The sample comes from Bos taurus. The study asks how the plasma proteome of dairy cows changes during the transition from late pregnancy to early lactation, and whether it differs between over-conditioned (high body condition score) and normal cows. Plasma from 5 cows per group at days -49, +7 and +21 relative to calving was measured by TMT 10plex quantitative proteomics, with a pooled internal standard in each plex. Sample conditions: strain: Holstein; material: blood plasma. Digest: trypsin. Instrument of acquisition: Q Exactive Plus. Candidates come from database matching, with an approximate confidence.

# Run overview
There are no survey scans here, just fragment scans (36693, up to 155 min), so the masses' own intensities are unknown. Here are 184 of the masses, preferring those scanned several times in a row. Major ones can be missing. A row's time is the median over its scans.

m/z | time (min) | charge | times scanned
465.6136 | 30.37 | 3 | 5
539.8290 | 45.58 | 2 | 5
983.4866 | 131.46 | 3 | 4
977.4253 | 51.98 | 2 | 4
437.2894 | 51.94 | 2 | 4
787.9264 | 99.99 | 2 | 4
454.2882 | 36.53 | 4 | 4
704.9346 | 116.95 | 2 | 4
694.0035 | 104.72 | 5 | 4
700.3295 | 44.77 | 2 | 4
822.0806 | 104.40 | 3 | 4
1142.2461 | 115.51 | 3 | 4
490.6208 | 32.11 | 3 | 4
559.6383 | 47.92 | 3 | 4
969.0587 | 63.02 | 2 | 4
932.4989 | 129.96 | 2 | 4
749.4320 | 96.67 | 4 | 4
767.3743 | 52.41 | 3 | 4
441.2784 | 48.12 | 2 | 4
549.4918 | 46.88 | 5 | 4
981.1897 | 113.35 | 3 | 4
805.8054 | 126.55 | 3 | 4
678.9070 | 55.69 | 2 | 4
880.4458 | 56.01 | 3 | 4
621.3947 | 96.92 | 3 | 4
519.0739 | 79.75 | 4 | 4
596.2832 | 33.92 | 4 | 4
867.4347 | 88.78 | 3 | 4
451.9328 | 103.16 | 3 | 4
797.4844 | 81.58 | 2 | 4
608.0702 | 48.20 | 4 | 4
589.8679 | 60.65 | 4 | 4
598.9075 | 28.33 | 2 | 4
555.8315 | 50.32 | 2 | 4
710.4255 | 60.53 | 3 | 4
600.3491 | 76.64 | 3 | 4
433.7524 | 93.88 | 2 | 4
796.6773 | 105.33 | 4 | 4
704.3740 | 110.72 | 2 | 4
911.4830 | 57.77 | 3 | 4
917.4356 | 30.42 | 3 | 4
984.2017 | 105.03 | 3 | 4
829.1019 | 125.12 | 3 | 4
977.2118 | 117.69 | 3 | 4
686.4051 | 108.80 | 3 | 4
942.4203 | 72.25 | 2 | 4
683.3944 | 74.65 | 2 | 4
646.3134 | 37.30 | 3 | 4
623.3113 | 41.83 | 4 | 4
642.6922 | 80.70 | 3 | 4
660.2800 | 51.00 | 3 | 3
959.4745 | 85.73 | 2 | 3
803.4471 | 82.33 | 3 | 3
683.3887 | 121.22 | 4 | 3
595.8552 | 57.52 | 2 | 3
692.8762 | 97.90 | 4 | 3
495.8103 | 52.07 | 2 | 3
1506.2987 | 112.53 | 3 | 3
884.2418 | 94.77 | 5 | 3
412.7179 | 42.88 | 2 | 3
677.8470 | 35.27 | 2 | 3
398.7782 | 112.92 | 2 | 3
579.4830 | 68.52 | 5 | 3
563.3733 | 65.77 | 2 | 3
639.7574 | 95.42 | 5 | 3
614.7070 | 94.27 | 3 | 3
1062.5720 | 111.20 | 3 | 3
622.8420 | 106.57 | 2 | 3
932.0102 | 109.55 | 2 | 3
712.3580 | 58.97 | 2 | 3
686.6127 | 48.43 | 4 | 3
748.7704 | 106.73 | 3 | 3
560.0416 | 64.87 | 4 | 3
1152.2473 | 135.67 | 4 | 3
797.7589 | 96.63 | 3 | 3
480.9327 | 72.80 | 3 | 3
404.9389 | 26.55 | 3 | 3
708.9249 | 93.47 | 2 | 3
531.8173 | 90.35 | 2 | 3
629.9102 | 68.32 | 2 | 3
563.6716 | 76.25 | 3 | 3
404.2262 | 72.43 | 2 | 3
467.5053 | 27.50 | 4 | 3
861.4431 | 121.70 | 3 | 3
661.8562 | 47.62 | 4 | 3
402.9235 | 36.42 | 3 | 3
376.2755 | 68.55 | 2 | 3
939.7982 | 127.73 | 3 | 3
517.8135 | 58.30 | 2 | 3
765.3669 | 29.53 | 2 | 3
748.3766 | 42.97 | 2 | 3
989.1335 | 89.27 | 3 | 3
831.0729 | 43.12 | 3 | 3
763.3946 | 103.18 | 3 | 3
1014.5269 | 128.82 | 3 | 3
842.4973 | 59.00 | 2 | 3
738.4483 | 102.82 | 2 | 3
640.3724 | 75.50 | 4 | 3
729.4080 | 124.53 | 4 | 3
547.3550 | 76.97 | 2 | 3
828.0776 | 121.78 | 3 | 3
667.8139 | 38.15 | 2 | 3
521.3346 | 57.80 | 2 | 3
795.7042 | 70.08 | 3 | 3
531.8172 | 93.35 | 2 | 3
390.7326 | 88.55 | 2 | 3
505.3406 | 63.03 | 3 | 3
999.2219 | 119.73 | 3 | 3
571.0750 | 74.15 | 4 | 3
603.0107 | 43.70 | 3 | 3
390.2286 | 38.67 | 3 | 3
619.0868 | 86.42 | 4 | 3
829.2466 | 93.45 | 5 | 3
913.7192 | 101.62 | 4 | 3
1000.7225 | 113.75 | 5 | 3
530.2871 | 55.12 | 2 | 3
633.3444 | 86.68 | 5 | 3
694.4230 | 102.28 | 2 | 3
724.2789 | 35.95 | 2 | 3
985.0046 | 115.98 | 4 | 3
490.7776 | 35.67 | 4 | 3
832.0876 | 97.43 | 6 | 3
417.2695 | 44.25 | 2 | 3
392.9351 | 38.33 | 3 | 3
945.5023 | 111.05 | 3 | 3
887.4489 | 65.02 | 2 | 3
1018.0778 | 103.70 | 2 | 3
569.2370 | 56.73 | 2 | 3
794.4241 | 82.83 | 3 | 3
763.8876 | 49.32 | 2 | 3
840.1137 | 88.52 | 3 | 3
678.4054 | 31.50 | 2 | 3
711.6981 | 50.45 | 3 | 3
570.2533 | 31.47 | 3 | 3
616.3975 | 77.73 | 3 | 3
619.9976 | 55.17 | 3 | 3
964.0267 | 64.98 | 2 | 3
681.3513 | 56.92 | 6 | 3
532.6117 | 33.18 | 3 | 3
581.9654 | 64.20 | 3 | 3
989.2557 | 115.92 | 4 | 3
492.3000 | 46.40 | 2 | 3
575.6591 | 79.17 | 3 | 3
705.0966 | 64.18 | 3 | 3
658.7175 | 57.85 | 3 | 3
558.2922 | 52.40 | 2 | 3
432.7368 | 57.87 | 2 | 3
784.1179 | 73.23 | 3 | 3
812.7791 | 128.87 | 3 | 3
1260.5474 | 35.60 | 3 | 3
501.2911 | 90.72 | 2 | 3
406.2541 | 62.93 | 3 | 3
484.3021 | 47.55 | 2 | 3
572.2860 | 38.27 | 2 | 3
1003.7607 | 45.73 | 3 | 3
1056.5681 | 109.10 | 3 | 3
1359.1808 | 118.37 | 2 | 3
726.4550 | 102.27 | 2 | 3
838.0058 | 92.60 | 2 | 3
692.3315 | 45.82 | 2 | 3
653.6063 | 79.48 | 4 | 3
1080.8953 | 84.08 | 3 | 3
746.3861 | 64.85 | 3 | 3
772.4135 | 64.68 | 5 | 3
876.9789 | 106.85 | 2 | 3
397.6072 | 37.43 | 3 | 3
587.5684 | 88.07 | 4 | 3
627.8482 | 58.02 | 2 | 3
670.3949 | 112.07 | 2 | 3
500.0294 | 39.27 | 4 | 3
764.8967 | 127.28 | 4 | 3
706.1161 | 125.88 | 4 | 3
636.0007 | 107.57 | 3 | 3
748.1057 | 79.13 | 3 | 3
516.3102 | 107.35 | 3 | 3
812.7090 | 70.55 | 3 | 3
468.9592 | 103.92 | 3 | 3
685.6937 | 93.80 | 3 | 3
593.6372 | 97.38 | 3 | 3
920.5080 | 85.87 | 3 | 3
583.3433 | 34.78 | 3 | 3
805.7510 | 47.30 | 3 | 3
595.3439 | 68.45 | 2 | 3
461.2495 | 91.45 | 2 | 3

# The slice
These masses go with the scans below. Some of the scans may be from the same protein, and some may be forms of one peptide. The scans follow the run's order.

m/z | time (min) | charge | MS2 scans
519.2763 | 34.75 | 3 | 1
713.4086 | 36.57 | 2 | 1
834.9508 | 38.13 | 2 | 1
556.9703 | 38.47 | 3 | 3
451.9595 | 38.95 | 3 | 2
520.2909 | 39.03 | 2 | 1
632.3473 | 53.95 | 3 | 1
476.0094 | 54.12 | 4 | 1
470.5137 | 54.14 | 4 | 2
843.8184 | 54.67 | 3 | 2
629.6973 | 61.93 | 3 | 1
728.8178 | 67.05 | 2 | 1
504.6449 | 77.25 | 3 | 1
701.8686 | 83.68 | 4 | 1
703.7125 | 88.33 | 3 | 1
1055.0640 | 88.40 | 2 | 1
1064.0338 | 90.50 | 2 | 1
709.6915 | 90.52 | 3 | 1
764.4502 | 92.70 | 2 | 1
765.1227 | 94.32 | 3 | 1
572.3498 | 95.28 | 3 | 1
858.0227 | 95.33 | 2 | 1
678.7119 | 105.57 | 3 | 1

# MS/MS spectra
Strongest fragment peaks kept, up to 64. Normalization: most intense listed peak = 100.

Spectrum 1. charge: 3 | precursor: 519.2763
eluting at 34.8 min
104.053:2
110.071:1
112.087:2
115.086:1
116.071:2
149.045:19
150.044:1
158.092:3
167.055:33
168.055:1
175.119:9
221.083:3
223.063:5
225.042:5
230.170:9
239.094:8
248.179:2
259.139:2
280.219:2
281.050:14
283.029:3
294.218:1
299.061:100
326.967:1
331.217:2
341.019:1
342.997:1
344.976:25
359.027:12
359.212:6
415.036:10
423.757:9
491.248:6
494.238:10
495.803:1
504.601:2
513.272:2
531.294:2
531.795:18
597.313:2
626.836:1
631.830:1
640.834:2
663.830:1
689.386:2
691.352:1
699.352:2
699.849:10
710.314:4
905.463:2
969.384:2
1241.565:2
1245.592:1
Possible peptides:
1. (tmt)-K(tmt)GSDTDMSTR [almost certain, 99%]
Protein: Corticosteroid-binding globulin (SERPINA6, E1BF81)
Annotated peaks:
104.053 imm. M
112.087 imm. R-NH3
158.092 y1-NH3
175.119 y1
230.170 whole tag
259.139 y2-NH3
294.218 b1 2+
423.757 b4 2+
494.238 y4
513.272 precursor-H2O 3+
531.795 b6 2+
597.313 b7 2+
631.830 b8-H2O 2+
640.834 b8 2+
691.352 b9 2+
710.314 y6
969.384 y9

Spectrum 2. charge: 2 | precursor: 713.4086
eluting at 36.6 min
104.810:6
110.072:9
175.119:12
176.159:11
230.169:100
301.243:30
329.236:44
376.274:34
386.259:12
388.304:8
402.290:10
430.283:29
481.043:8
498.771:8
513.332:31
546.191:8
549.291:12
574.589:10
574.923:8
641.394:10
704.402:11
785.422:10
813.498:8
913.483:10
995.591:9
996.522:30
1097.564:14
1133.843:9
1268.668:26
Possible peptides:
1. (tmt)-VTPEEQHK(tmt) [almost certain, 98%]
Protein: Serpin A3-6 (SERPINA3-6, A2I7N2) (or a close relative)
Annotated peaks:
110.072 imm. H
230.169 whole tag
301.243 a1
329.236 b1
376.274 y1
402.290 a2
430.283 b2
498.771 y6 2+
513.332 y2
549.291 y7 2+
641.394 y3
704.402 precursor-H2O 2+
785.422 b5
913.483 b6
996.522 y6
1097.564 y7

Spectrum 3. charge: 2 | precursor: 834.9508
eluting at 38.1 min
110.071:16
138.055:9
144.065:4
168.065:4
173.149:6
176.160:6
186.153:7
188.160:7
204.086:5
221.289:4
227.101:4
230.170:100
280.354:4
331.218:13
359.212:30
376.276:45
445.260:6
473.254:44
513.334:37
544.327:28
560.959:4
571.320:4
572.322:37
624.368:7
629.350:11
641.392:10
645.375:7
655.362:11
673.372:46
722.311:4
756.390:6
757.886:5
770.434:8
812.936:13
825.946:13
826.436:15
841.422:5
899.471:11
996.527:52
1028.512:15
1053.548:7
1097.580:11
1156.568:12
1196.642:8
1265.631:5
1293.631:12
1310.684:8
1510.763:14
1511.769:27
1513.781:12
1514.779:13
Relative to scan 2, the neutral mass is about 243.08 Da heavier. Recurring here: scan 2's y1, y2, y3, y6 and y7. Moved by the same mass: scan 2's b1 to 572.322 (b3 here), b2 to 673.372 (b4 here), b5 to 1028.512 (b7 here), b6 to 1156.568 (b8 here).
Possible peptides:
1. (tmt)-ENVTPEEQHK(tmt) [almost certain, 99%]
Protein: Serpin A3-6 (SERPINA3-6, A2I7N2) (or a close relative)
Annotated peaks:
110.071 imm. H
227.101 PE internal
230.170 whole tag
331.218 a1
359.212 b1
376.276 y1
445.260 a2
473.254 b2
513.334 y2
544.327 a3
572.322 b3
624.368 y3-NH3
641.392 y3
645.375 a4
655.362 b4-H2O
673.372 b4
770.434 b5
825.946 precursor-H2O 2+
826.436 precursor-NH3 2+
899.471 b6
996.527 y6
1028.512 b7
1097.580 y7
1156.568 b8
1196.642 y8
1265.631 a9
1293.631 b9
1310.684 y9

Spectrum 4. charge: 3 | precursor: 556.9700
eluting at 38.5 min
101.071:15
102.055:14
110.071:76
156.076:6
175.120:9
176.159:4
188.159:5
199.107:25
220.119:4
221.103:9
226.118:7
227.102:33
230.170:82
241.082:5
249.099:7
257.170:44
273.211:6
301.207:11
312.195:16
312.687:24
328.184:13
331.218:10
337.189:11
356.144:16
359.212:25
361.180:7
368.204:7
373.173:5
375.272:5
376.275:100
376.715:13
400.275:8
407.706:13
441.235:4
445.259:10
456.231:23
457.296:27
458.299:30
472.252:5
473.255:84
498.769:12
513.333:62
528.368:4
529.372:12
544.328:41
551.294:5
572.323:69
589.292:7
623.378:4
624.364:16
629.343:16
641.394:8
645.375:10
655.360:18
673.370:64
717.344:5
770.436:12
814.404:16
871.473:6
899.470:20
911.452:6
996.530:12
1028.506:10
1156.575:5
The same neutral mass as scan 3, in a different charge state and at about the same time. Recurring here: scan 3's b4, b6, b7, b8, y1, y2, y3 and y6.
Possible peptides:
1. (tmt)-ENVTPEEQHK(tmt) [almost certain, 99%]
Protein: Serpin A3-6 (SERPINA3-6, A2I7N2) (or a close relative)
Annotated peaks:
101.071 imm. Q
102.055 imm. E
110.071 imm. H
199.107 TP internal
227.102 PE internal
230.170 whole tag
257.170 y2 2+
312.687 y3-NH3 2+
331.218 a1
356.144 PEE internal
359.212 b1
376.275 y1
376.715 y4-H2O 2+
441.235 y5-H2O 2+
445.259 a2
456.231 b2-NH3
473.255 b2
498.769 y6 2+
513.333 y2
544.328 a3
551.294 precursor-NH3 3+
572.323 b3
623.378 y3-H2O
624.364 y3-NH3
641.394 y3
645.375 a4
655.360 b4-H2O
673.370 b4
871.473 a6
899.470 b6
996.530 y6
1028.506 b7
1156.575 b8

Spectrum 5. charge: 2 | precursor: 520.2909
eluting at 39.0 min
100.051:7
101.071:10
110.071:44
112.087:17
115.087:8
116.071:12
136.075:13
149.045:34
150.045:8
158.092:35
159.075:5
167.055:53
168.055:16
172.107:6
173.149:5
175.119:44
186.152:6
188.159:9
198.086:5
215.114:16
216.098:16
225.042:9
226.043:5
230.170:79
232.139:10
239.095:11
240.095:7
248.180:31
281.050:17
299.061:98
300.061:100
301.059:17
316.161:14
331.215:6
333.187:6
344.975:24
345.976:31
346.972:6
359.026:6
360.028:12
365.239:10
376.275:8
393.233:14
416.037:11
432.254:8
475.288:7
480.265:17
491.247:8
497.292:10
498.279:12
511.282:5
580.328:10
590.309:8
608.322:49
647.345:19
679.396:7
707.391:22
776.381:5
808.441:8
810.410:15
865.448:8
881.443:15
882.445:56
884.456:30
Possible peptides:
1. (tmt)-YSQVTGR [almost certain, 99%]
Protein: Hepatitis A virus cellular receptor 1 (MGC137099, Q2KII3)
Annotated peaks:
101.071 imm. Q
112.087 imm. R-NH3
136.075 imm. Y
158.092 y1-NH3
175.119 y1
215.114 y2-NH3
230.170 whole tag
232.139 y2
316.161 y3-NH3
333.187 y3
365.239 a1
393.233 b1
432.254 y4
480.265 b2
511.282 precursor-H2O 2+
580.328 a3
590.309 b3-H2O
608.322 b3
647.345 y6
679.396 a4
707.391 b4
808.441 b5

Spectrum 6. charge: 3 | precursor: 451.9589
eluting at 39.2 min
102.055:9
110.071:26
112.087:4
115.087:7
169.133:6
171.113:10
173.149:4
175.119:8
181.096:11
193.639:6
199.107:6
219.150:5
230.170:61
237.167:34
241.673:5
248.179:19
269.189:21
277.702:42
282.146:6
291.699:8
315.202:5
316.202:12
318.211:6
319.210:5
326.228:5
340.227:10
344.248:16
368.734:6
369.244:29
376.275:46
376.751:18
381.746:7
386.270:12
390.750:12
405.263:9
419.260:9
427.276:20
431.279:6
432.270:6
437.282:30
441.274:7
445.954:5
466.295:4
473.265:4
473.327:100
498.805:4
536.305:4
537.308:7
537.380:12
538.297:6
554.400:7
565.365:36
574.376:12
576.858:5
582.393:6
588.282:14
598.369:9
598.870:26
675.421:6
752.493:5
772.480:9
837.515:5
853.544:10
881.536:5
Possible peptides:
1. (tmt)-RPVPTTPK(tmt) [almost certain, 99%]
Protein: Ig-like domain-containing protein (A0A3Q1LPG0)
Annotated peaks:
112.087 imm. R-NH3
171.113 PT-CO internal
181.096 PT-H2O internal
193.639 b1 2+
199.107 PT internal
230.170 whole tag
237.167 y2 2+
291.699 b3 2+
340.227 b4 2+
376.275 y1
381.746 b5-H2O 2+
386.270 b1
390.750 b5 2+
432.270 b6-H2O 2+
441.274 b6 2+
445.954 precursor-H2O 3+
466.295 b2-NH3
473.327 y2
554.400 a3
565.365 b3-NH3
574.376 y3
582.393 b3
675.421 y4
772.480 y5
853.544 a6
881.536 b6

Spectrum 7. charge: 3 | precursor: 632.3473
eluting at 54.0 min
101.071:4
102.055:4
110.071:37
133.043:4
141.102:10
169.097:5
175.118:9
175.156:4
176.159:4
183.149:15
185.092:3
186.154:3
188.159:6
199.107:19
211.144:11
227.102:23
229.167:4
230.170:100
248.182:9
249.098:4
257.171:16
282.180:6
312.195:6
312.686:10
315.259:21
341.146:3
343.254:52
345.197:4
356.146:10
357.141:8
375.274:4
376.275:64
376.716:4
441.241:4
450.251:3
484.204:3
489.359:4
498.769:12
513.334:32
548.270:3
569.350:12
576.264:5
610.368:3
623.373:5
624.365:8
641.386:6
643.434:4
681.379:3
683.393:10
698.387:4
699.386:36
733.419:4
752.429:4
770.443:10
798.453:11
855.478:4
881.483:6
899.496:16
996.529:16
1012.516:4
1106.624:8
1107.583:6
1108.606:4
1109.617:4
Possible peptides: not identified

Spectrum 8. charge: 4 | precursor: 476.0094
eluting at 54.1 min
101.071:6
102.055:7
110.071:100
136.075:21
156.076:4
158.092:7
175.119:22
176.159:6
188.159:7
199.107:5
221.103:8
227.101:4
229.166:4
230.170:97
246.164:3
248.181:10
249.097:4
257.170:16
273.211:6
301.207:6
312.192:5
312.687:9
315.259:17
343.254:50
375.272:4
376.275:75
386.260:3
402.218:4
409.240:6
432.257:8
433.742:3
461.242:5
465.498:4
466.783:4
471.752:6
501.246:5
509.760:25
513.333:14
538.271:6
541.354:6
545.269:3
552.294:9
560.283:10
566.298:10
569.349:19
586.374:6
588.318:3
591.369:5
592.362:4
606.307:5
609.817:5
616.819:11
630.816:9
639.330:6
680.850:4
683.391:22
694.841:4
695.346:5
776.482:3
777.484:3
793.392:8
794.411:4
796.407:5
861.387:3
Against scan 4, the neutral mass is about 232.12 Da heavier. Recurring here: scan 4's y1, y2 and y2 2+.
Possible peptides:
1. (tmt)-LPENVTPEEQHK(tmt) with a sodium ion in place of a proton (+21.982 Da) (unlocalised) [highly likely, 90%]
Protein: Serpin A3-6 (SERPINA3-6, A2I7N2) (or a close relative)
Annotated peaks:
101.071 imm. Q
102.055 imm. E
110.071 imm. H
199.107 TP internal
227.101 PE internal
230.170 whole tag
257.170 y2 2+
312.687 y3-NH3 2+
315.259 a1
343.254 b1
376.275 y1
471.752 precursor-NH3 4+
501.246 y6-NH3 2+
509.760 y6 2+
513.333 y2
541.354 a3
560.283 y7 2+
569.349 b3
609.817 y8 2+
683.391 b4

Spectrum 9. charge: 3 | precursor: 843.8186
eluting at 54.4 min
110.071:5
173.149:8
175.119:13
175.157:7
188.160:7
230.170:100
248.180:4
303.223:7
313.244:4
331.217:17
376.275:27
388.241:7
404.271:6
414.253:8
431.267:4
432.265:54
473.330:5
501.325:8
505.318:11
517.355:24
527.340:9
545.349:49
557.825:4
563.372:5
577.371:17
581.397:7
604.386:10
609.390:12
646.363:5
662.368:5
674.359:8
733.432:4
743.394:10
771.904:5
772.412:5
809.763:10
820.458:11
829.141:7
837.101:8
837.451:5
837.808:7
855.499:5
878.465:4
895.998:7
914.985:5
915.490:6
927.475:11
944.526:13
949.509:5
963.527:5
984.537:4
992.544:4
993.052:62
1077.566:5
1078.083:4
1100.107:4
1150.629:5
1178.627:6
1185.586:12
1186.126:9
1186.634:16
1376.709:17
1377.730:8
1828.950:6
Possible peptides:
1. (tmt)-TTIPPGK(tmt)PTTQESEVEK(tmt) [almost certain, 99%]
Protein: Ig-like domain-containing protein (A0A3Q1LPG0)
Annotated peaks:
230.170 whole tag
303.223 a1
331.217 b1
376.275 y1
404.271 a2
414.253 b2-H2O
432.265 b2
505.318 y2
517.355 a3
527.340 b3-H2O
545.349 b3
577.371 b7 2+
604.386 y3
609.390 PPGK(tmt) internal
662.368 y14 3+
733.432 y4
820.458 y5
837.808 precursor-H2O 3+
855.499 b12 2+
895.998 y12 2+
944.526 y13 2+
949.509 y6
963.527 b14 2+
984.537 y14-NH3 2+
993.052 y14 2+
1077.566 y7
1100.107 y16 2+
1376.709 y10

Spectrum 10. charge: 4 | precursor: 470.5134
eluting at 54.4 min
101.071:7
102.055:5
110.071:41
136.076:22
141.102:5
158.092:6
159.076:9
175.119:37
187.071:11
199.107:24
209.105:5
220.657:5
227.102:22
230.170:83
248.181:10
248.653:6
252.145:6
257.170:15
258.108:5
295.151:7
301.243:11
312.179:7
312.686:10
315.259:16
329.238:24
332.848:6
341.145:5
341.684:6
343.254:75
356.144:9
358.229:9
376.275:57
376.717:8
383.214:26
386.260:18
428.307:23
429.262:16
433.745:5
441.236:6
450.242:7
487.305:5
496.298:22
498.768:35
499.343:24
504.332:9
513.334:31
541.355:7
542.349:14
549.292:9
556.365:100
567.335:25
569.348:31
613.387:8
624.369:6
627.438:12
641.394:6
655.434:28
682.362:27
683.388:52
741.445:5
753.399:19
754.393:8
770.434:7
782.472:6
Compared with scan 8, this peptide measures about 21.98 Da lighter. Recurring here: scan 8's b1, b3, b4, y1, y2 and y2 2+. Moved by the same mass, divided by the ion's charge: that scan's y6 2+ to 498.768, y7 2+ to 549.292.
Possible peptides:
1. (tmt)-LPENVTPEEQHK(tmt) [almost certain, 99%]
Protein: Serpin A3-6 (SERPINA3-6, A2I7N2) (or a close relative)
Annotated peaks:
101.071 imm. Q
102.055 imm. E
110.071 imm. H
230.170 whole tag
257.170 y2 2+
312.686 y3-NH3 2+
315.259 a1
332.848 y6 3+
341.145 PEN internal
343.254 b1
356.144 PEE internal
376.275 y1
376.717 y4-H2O 2+
441.236 y5-H2O 2+
450.242 y5 2+
498.768 y6 2+
513.334 y2
541.355 a3
549.292 y7 2+
569.348 b3
624.369 y3-NH3
641.394 y3
683.388 b4
770.434 y4

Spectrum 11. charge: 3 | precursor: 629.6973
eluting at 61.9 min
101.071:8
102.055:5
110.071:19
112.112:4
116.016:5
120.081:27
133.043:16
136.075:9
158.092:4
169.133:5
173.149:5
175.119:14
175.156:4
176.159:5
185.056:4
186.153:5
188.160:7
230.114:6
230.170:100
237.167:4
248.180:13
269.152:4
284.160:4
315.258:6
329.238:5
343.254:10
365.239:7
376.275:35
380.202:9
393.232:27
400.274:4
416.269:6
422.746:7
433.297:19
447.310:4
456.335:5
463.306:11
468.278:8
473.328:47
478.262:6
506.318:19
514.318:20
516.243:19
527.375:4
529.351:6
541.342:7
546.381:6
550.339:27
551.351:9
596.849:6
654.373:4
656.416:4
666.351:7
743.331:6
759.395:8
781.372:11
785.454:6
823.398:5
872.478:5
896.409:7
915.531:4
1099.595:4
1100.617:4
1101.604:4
Possible peptides:
1. (tmt)-THFSGITQEALPK(tmt) [almost certain, 99%]
Protein: Corticosteroid-binding globulin (SERPINA6, E1BF81)
Annotated peaks:
101.071 imm. Q
102.055 imm. E
110.071 imm. H
120.081 imm. F
230.170 whole tag
237.167 y2 2+
376.275 y1
380.202 b5 2+
468.278 b2
473.328 y2
478.262 b7-H2O 2+
759.395 b5
872.478 b6

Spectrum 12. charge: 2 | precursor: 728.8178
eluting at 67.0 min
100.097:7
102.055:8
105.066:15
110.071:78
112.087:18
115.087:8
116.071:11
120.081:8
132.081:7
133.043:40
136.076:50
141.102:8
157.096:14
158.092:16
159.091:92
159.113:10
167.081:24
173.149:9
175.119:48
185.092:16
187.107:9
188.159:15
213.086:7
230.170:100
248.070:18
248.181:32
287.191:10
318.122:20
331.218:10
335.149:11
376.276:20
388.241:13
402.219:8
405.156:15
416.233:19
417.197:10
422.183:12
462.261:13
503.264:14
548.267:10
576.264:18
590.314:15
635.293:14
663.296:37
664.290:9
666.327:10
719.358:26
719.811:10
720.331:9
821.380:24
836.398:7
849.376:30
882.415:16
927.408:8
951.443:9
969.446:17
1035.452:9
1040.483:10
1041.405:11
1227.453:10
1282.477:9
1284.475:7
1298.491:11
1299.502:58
Possible peptides:
1. (tmt)-GEC(cam)SWWSC(cam)R [almost certain, 99%]
Protein: Hepatitis A virus cellular receptor 1 (MGC137099, Q2KII3)
Annotated peaks:
102.055 imm. E
112.087 imm. R-NH3
133.043 imm. C(cam)
158.092 y1-NH3
159.091 imm. W
175.119 y1
230.170 whole tag
287.191 b1
318.122 y2-NH3
335.149 y2
388.241 a2
405.156 y3-NH3
416.233 b2
422.183 y3
548.267 a3
576.264 b3
663.296 b4
719.811 precursor-H2O 2+
821.380 a5
849.376 b5
1035.452 b6
1041.405 y7

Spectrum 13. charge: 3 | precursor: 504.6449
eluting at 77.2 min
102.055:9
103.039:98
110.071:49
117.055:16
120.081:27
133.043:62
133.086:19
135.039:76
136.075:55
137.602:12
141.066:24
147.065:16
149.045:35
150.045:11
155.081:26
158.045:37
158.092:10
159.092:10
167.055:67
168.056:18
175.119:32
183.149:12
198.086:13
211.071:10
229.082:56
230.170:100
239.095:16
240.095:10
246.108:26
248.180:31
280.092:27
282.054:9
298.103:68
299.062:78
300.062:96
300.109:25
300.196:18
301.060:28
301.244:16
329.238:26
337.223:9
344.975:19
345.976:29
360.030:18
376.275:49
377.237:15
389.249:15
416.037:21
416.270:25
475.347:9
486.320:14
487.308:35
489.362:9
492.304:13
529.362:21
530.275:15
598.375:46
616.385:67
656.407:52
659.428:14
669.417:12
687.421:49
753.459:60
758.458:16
Possible peptides:
1. (tmt)-VSLSAAPGPLTLR at M+1 [almost certain, 99%]
Protein: Corticosteroid-binding globulin (SERPINA6, E1BF81)
Annotated peaks:
158.092 y1-NH3
175.119 y1
230.170 whole tag
300.196 y5 2+
301.244 a1
329.238 b1
377.237 y7 2+
389.249 y3
416.270 b2
598.375 b4-H2O
616.385 b4
656.407 y6
659.428 a5
669.417 b5-H2O
687.421 b5
753.459 y7
758.458 b6

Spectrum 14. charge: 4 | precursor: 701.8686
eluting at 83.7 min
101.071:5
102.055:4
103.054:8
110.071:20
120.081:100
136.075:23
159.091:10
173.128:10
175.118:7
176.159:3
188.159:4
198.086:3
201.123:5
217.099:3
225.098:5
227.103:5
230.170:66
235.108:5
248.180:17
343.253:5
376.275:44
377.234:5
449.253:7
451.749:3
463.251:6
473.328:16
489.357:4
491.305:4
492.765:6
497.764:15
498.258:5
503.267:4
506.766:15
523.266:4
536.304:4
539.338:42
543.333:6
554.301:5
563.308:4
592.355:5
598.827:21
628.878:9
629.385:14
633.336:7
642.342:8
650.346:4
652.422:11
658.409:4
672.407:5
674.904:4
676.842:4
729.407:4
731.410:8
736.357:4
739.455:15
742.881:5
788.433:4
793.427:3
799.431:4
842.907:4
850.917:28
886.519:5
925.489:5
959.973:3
Possible peptides:
1. (tmt)-VTSVDGHSLASSNTDFAFSLYK(tmt) [almost certain, 99%]
Protein: Serpin A3-6 (SERPINA3-6, A2I7N2)
Annotated peaks:
110.071 imm. H
120.081 imm. F
136.075 imm. Y
173.128 SL-CO internal
201.123 SL internal
217.099 FS-H2O internal
225.098 HS internal
230.170 whole tag
235.108 FS internal
376.275 y1
463.251 b7 2+
497.764 b8-H2O 2+
506.766 b8 2+
539.338 y2
554.301 b9-H2O 2+
563.308 b9 2+
598.827 b10 2+
633.336 b11-H2O 2+
642.342 b11 2+
652.422 y3
731.410 b5
739.455 y4
742.881 b13 2+
788.433 b6
850.917 b15 2+
886.519 y5
925.489 b7
959.973 b17 2+

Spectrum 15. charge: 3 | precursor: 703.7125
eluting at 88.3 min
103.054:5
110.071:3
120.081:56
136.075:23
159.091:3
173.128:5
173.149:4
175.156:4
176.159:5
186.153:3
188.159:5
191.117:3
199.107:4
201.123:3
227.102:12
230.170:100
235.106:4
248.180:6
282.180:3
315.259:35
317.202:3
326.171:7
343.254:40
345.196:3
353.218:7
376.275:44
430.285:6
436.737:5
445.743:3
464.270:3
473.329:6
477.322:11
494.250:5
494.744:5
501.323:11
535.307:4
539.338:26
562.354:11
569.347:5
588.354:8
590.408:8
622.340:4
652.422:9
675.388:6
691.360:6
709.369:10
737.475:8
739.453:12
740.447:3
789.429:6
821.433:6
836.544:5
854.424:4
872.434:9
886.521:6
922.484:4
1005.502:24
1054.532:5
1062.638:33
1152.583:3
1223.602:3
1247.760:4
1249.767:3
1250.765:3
Compared with scan 14, the neutral mass is about 695.33 Da lighter. Recurring here: scan 14's y1, y2, y3, y4 and y5.
Possible peptides:
1. (tmt)-SLASSNTDFAFSLYK(tmt) [almost certain, 99%]
Protein: Serpin A3-6 (SERPINA3-6, A2I7N2) (or a close relative)
Annotated peaks:
120.081 imm. F
136.075 imm. Y
230.170 whole tag
317.202 b1
376.275 y1
430.285 b2
473.329 a3
501.323 b3
539.338 y2
588.354 b4
652.422 y3
675.388 b5
709.369 y10-NH3 2+
739.453 y4
789.429 b6
886.521 y5
1005.502 b8
1223.602 b10

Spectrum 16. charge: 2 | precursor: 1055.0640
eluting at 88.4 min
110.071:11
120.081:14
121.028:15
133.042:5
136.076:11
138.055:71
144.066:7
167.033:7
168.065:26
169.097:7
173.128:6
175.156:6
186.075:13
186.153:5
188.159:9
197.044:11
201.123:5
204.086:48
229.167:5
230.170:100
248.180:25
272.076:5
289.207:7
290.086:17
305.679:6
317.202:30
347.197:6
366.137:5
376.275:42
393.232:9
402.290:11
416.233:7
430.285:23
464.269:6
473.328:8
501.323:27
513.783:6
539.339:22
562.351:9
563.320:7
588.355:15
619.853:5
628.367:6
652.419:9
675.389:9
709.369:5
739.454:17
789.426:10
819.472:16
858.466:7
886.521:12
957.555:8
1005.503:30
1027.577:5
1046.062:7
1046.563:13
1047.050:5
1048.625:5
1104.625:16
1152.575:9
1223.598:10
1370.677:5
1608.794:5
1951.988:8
Same neutral mass as scan 15, in a different charge state and at about the same time. The peaks in common include scan 15's b6, b8, b10, y1, y2, y3, y4 and y5.
Possible peptides:
1. (tmt)-SLASSNTDFAFSLYK(tmt) [almost certain, 99%]
Protein: Serpin A3-6 (SERPINA3-6, A2I7N2) (or a close relative)
Annotated peaks:
120.081 imm. F
136.076 imm. Y
173.128 SL-CO internal
201.123 SL internal
230.170 whole tag
289.207 a1
317.202 b1
376.275 y1
402.290 a2
430.285 b2
473.328 a3
501.323 b3
539.339 y2
588.355 b4
652.419 y3
675.389 b5
709.369 y10-NH3 2+
739.454 y4
789.426 b6
886.521 y5
957.555 y6
1005.503 b8
1046.062 precursor-H2O 2+
1046.563 precursor-NH3 2+
1104.625 y7
1152.575 b9
1223.598 b10
1370.677 b11
1608.794 y12

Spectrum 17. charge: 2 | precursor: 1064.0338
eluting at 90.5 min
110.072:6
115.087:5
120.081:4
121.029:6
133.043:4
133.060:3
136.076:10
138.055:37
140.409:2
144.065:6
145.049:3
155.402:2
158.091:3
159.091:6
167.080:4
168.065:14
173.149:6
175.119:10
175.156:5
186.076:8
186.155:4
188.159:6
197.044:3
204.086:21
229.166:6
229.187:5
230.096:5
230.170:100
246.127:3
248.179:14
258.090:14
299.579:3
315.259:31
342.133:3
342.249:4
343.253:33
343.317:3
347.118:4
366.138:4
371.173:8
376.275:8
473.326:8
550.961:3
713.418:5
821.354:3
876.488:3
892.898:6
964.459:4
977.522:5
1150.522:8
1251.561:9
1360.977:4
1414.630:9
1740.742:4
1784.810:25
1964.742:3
Possible peptides:
1. (tmt)-LPC(cam)LYTGEITTAC(cam)WGR [highly likely, 90%]
Protein: Hepatitis A virus cellular receptor 1 (MGC137099, Q2KII3)
Annotated peaks:
133.043 imm. C(cam)
136.076 imm. Y
158.091 y1-NH3
159.091 imm. W
175.119 y1
230.170 whole tag
315.259 a1
343.253 b1
371.173 PC(cam)L internal
713.418 b4
876.488 b5
892.898 y15 2+
964.459 y8
977.522 b6
1150.522 y10
1251.561 y11
1414.630 y12
1784.810 y15

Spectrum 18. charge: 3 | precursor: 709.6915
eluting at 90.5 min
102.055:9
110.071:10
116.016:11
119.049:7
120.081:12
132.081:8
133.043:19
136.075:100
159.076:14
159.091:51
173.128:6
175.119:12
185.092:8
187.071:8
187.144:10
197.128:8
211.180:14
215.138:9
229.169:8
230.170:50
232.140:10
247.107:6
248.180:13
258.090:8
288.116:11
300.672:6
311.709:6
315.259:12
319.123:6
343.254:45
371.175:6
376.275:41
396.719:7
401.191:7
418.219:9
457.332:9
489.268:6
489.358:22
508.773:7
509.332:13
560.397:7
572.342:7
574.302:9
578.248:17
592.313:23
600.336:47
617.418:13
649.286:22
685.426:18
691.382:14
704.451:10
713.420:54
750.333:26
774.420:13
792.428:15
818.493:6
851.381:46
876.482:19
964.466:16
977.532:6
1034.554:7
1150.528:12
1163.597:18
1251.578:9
Same neutral mass as scan 17, in a different charge state and at about the same time. Recurring here: that scan's b1, b4, b5, b6, y1, y8, y10 and y11.
Possible peptides:
1. (tmt)-LPC(cam)LYTGEITTAC(cam)WGR [almost certain, 99%]
Protein: Hepatitis A virus cellular receptor 1 (MGC137099, Q2KII3)
Annotated peaks:
102.055 imm. E
133.043 imm. C(cam)
136.075 imm. Y
159.076 TG internal
159.091 imm. W
175.119 y1
187.071 GE internal
187.144 IT-CO internal
197.128 IT-H2O internal
215.138 IT internal
230.170 whole tag
232.140 y2
258.090 PC(cam) internal
288.116 TGE internal
315.259 a1
343.254 b1
371.175 PC(cam)L internal
401.191 y3-NH3
418.219 y3
572.342 a3
578.248 y4
600.336 b3
649.286 y5
685.426 a4
713.420 b4
750.333 y6
851.381 y7
876.482 b5
964.466 y8
977.532 b6
1034.554 b7
1150.528 y10
1163.597 b8
1251.578 y11

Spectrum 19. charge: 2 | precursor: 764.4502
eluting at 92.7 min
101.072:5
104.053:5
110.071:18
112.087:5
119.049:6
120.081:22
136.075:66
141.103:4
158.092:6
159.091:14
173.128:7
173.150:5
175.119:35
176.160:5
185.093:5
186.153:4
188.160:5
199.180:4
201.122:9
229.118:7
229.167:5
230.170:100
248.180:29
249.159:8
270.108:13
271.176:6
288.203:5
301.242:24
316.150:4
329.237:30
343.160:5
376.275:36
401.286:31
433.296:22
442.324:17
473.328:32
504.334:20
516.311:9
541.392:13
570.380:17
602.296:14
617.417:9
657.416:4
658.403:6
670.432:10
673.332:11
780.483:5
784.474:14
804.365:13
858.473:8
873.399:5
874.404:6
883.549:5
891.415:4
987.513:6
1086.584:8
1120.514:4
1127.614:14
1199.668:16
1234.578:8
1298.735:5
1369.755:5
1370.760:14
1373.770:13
Possible peptides:
1. (tmt)-VLVENVEDLIR [almost certain, 99%]
Protein: Carboxypeptidase B2 (CPB2, Q2KIG3)
Annotated peaks:
112.087 imm. R-NH3
158.092 y1-NH3
175.119 y1
230.170 whole tag
271.176 y2-NH3
288.203 y2
301.242 a1
329.237 b1
343.160 VEN internal
401.286 y3
442.324 b2
516.311 y4
541.392 b3
670.432 b4
784.474 b5
858.473 y7
883.549 b6
987.513 y8
1086.584 y9
1127.614 b8
1199.668 y10
Likely interfering peptide: (tmt)-GEADAMSLDGGYLYIAGK(tmt) [z=3] - y1 376.275, y2 433.296, y3 504.334, b4 602.296, y4 617.417, b5 673.332, y5 780.483, b7 891.415

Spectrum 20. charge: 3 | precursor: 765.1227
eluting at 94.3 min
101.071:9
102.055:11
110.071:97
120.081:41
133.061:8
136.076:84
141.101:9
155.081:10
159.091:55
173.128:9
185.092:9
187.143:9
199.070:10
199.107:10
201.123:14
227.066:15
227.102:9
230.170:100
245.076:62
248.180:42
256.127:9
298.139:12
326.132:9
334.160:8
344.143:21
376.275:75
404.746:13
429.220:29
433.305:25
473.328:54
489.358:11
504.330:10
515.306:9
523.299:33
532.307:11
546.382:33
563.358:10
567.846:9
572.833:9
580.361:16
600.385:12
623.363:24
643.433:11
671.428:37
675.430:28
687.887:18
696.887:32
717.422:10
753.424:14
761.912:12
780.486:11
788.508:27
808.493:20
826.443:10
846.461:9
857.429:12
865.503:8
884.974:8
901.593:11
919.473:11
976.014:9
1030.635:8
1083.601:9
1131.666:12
Possible peptides:
1. (tmt)-LSLGAHGPTVTEILEGLK(tmt) [almost certain, 99%]
Protein: Serpin A3-6 (SERPINA3-6, A2I7N2)
Annotated peaks:
102.055 imm. E
110.071 imm. H
230.170 whole tag
256.127 GPT internal
376.275 y1
404.746 b6 2+
489.358 y2
523.299 b9-H2O 2+
532.307 b9 2+
546.382 y3
572.833 b10-H2O 2+
600.385 b4
623.363 b11-H2O 2+
643.433 a5
671.428 b5
675.430 y4
687.887 b12-H2O 2+
696.887 b12 2+
753.424 b13 2+
788.508 y5
808.493 b6
865.503 b7
901.593 y6
1030.635 y7
1131.666 y8

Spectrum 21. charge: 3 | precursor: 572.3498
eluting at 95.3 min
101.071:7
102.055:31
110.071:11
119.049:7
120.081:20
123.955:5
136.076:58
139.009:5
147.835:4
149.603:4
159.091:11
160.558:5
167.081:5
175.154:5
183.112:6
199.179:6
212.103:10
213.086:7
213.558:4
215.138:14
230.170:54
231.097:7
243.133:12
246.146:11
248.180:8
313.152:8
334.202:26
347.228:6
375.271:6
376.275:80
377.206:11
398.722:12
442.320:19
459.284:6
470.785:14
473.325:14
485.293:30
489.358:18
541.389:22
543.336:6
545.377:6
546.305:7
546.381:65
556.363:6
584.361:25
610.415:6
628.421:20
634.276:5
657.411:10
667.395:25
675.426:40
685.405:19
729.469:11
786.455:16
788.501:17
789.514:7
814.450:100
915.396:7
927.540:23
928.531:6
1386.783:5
Against scan 20, the neutral mass is about 578.32 Da lighter. Recurring here: that scan's y1, y2, y3, y4 and y5.
Possible peptides:
1. (tmt)-GPTVTEILEGLK(tmt) [almost certain, 99%]
Protein: Serpin A3-6 (SERPINA3-6, A2I7N2) (or a close relative)
Annotated peaks:
102.055 imm. E
213.086 TE-H2O internal
215.138 EI-CO internal
230.170 whole tag
231.097 TE internal
243.133 EI internal
376.275 y1
485.293 b3
489.358 y2
546.381 y3
556.363 a4
584.361 b4
657.411 y4-H2O
667.395 b5-H2O
675.426 y4
685.405 b5
786.455 a6
788.501 y5
814.450 b6
927.540 b7

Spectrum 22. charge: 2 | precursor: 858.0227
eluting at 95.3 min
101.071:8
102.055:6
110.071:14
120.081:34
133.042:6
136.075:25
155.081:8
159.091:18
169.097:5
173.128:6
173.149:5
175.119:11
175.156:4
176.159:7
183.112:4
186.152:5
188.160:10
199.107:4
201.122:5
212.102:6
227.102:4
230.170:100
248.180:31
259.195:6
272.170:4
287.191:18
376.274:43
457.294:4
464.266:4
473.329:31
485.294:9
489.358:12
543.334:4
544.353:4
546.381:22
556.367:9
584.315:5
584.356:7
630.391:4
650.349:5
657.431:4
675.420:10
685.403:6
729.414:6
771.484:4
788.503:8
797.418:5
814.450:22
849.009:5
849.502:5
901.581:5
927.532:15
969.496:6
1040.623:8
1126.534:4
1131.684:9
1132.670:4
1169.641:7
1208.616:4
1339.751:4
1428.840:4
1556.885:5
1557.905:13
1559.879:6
The same neutral mass as scan 21, at another charge and at about the same time. Shared peaks include that scan's b5, b6, b7, y1, y2, y3, y4 and y5.
Possible peptides:
1. (tmt)-GPTVTEILEGLK(tmt) [almost certain, 99%]
Protein: Serpin A3-6 (SERPINA3-6, A2I7N2) (or a close relative)
Annotated peaks:
102.055 imm. E
230.170 whole tag
259.195 a1
287.191 b1
376.274 y1
457.294 a3
485.294 b3
489.358 y2
546.381 y3
556.367 a4
584.356 b4
675.420 y4
685.403 b5
771.484 y5-NH3
788.503 y5
814.450 b6
849.009 precursor-H2O 2+
849.502 precursor-NH3 2+
901.581 y6
927.532 b7
1040.623 b8
1131.684 y8
1169.641 b9
1339.751 b11
1428.840 y11

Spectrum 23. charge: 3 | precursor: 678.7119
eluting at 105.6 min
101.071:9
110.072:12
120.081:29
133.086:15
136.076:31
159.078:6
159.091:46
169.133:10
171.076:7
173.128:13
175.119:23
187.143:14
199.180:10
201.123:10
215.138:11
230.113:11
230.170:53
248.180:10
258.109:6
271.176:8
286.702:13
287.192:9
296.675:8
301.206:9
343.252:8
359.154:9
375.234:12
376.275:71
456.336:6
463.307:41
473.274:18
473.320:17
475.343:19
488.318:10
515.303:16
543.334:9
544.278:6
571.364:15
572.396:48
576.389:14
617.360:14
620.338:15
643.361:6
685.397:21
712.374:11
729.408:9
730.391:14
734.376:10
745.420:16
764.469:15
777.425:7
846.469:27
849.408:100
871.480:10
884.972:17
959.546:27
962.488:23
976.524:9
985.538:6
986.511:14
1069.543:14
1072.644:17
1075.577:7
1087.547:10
Possible peptides:
1. (tmt)-GWFNDIIITQELSIR [almost certain, 99%]
Protein: Hepatitis A virus cellular receptor 1 (MGC137099, Q2KII3)
Annotated peaks:
101.071 imm. Q
120.081 imm. F
159.091 imm. W
175.119 y1
230.170 whole tag
271.176 y2-NH3
287.192 b1
359.154 TQE internal
375.234 y3
473.274 b2
488.318 y4
617.360 y5
620.338 b3
734.376 b4
745.420 y6
846.469 y7
849.408 b5
959.546 y8
962.488 b6
1072.644 y9
1075.577 b7
Likely interfering peptide: (tmt)-LLDNWDTLASTLSK(tmt) [z=3] - y1 376.275, b2 456.336, y2 463.307, b3 571.364, y3 576.389, y5 764.469, b5 871.480, b6 986.511

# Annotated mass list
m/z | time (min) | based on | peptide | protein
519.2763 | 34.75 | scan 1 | (tmt)-K(tmt)GSDTDMSTR | SERPINA6
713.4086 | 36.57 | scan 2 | (tmt)-VTPEEQHK(tmt) | SERPINA3-6 (or a close relative)
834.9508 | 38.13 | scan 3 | (tmt)-ENVTPEEQHK(tmt) | SERPINA3-6 (or a close relative)
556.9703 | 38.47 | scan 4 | (tmt)-ENVTPEEQHK(tmt) | SERPINA3-6 (or a close relative)
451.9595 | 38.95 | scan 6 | (tmt)-RPVPTTPK(tmt) | Ig-like domain-containing protein (A0A3Q1LPG0)
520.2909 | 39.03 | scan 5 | (tmt)-YSQVTGR | Hepatitis A virus cellular receptor 1 (Q2KII3)
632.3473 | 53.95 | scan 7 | not assigned | -
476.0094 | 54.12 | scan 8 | (tmt)-LPENVTPEEQHK(tmt) with a sodium ion in place of a proton (+21.982 Da) (unlocalised) | SERPINA3-6 (or a close relative)
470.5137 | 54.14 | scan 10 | (tmt)-LPENVTPEEQHK(tmt) | SERPINA3-6 (or a close relative)
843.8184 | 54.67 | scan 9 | (tmt)-TTIPPGK(tmt)PTTQESEVEK(tmt) | Ig-like domain-containing protein (A0A3Q1LPG0)
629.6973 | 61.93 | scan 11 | (tmt)-THFSGITQEALPK(tmt) | SERPINA6
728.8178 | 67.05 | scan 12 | (tmt)-GEC(cam)SWWSC(cam)R | Hepatitis A virus cellular receptor 1 (Q2KII3)
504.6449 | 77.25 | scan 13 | (tmt)-VSLSAAPGPLTLR at M+1 | SERPINA6
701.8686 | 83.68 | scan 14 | (tmt)-VTSVDGHSLASSNTDFAFSLYK(tmt) | SERPINA3-6
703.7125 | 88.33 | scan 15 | (tmt)-SLASSNTDFAFSLYK(tmt) | SERPINA3-6 (or a close relative)
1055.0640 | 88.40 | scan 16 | (tmt)-SLASSNTDFAFSLYK(tmt) | SERPINA3-6 (or a close relative)
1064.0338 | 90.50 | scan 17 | (tmt)-LPC(cam)LYTGEITTAC(cam)WGR | Hepatitis A virus cellular receptor 1 (Q2KII3)
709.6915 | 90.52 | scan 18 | (tmt)-LPC(cam)LYTGEITTAC(cam)WGR | Hepatitis A virus cellular receptor 1 (Q2KII3)
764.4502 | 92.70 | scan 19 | (tmt)-VLVENVEDLIR | CPB2
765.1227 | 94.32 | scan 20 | (tmt)-LSLGAHGPTVTEILEGLK(tmt) | SERPINA3-6
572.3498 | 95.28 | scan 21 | (tmt)-GPTVTEILEGLK(tmt) | SERPINA3-6 (or a close relative)
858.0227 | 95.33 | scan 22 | (tmt)-GPTVTEILEGLK(tmt) | SERPINA3-6 (or a close relative)
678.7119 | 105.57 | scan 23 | (tmt)-GWFNDIIITQELSIR | Hepatitis A virus cellular receptor 1 (Q2KII3)

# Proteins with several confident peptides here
- Scans 1, 11 and 13: 3 peptides of Corticosteroid-binding globulin (SERPINA6, E1BF81). These scans cover residues 23-32, 328-340 and 365-377 of its 404 residues.
- Scans 2, 3, 4, 8, 10, 14, 15, 16, 20, 21 and 22: 7 peptides of Serpin A3-6 (SERPINA3-6, A2I7N2). These scans cover residues 26-59 and 84-101 of its 414 residues. 5 of the peptides could also come from a close relative.
- Scans 5, 12, 17, 18 and 23: 4 peptides of Hepatitis A virus cellular receptor 1 (MGC137099, Q2KII3). These scans cover residues 21-27, 34-58 and 111-125 of its 131 residues.
- Scans 6 and 9: 2 peptides of Ig-like domain-containing protein (A0A3Q1LPG0). These scans cover residues 103-127 of its 423 residues.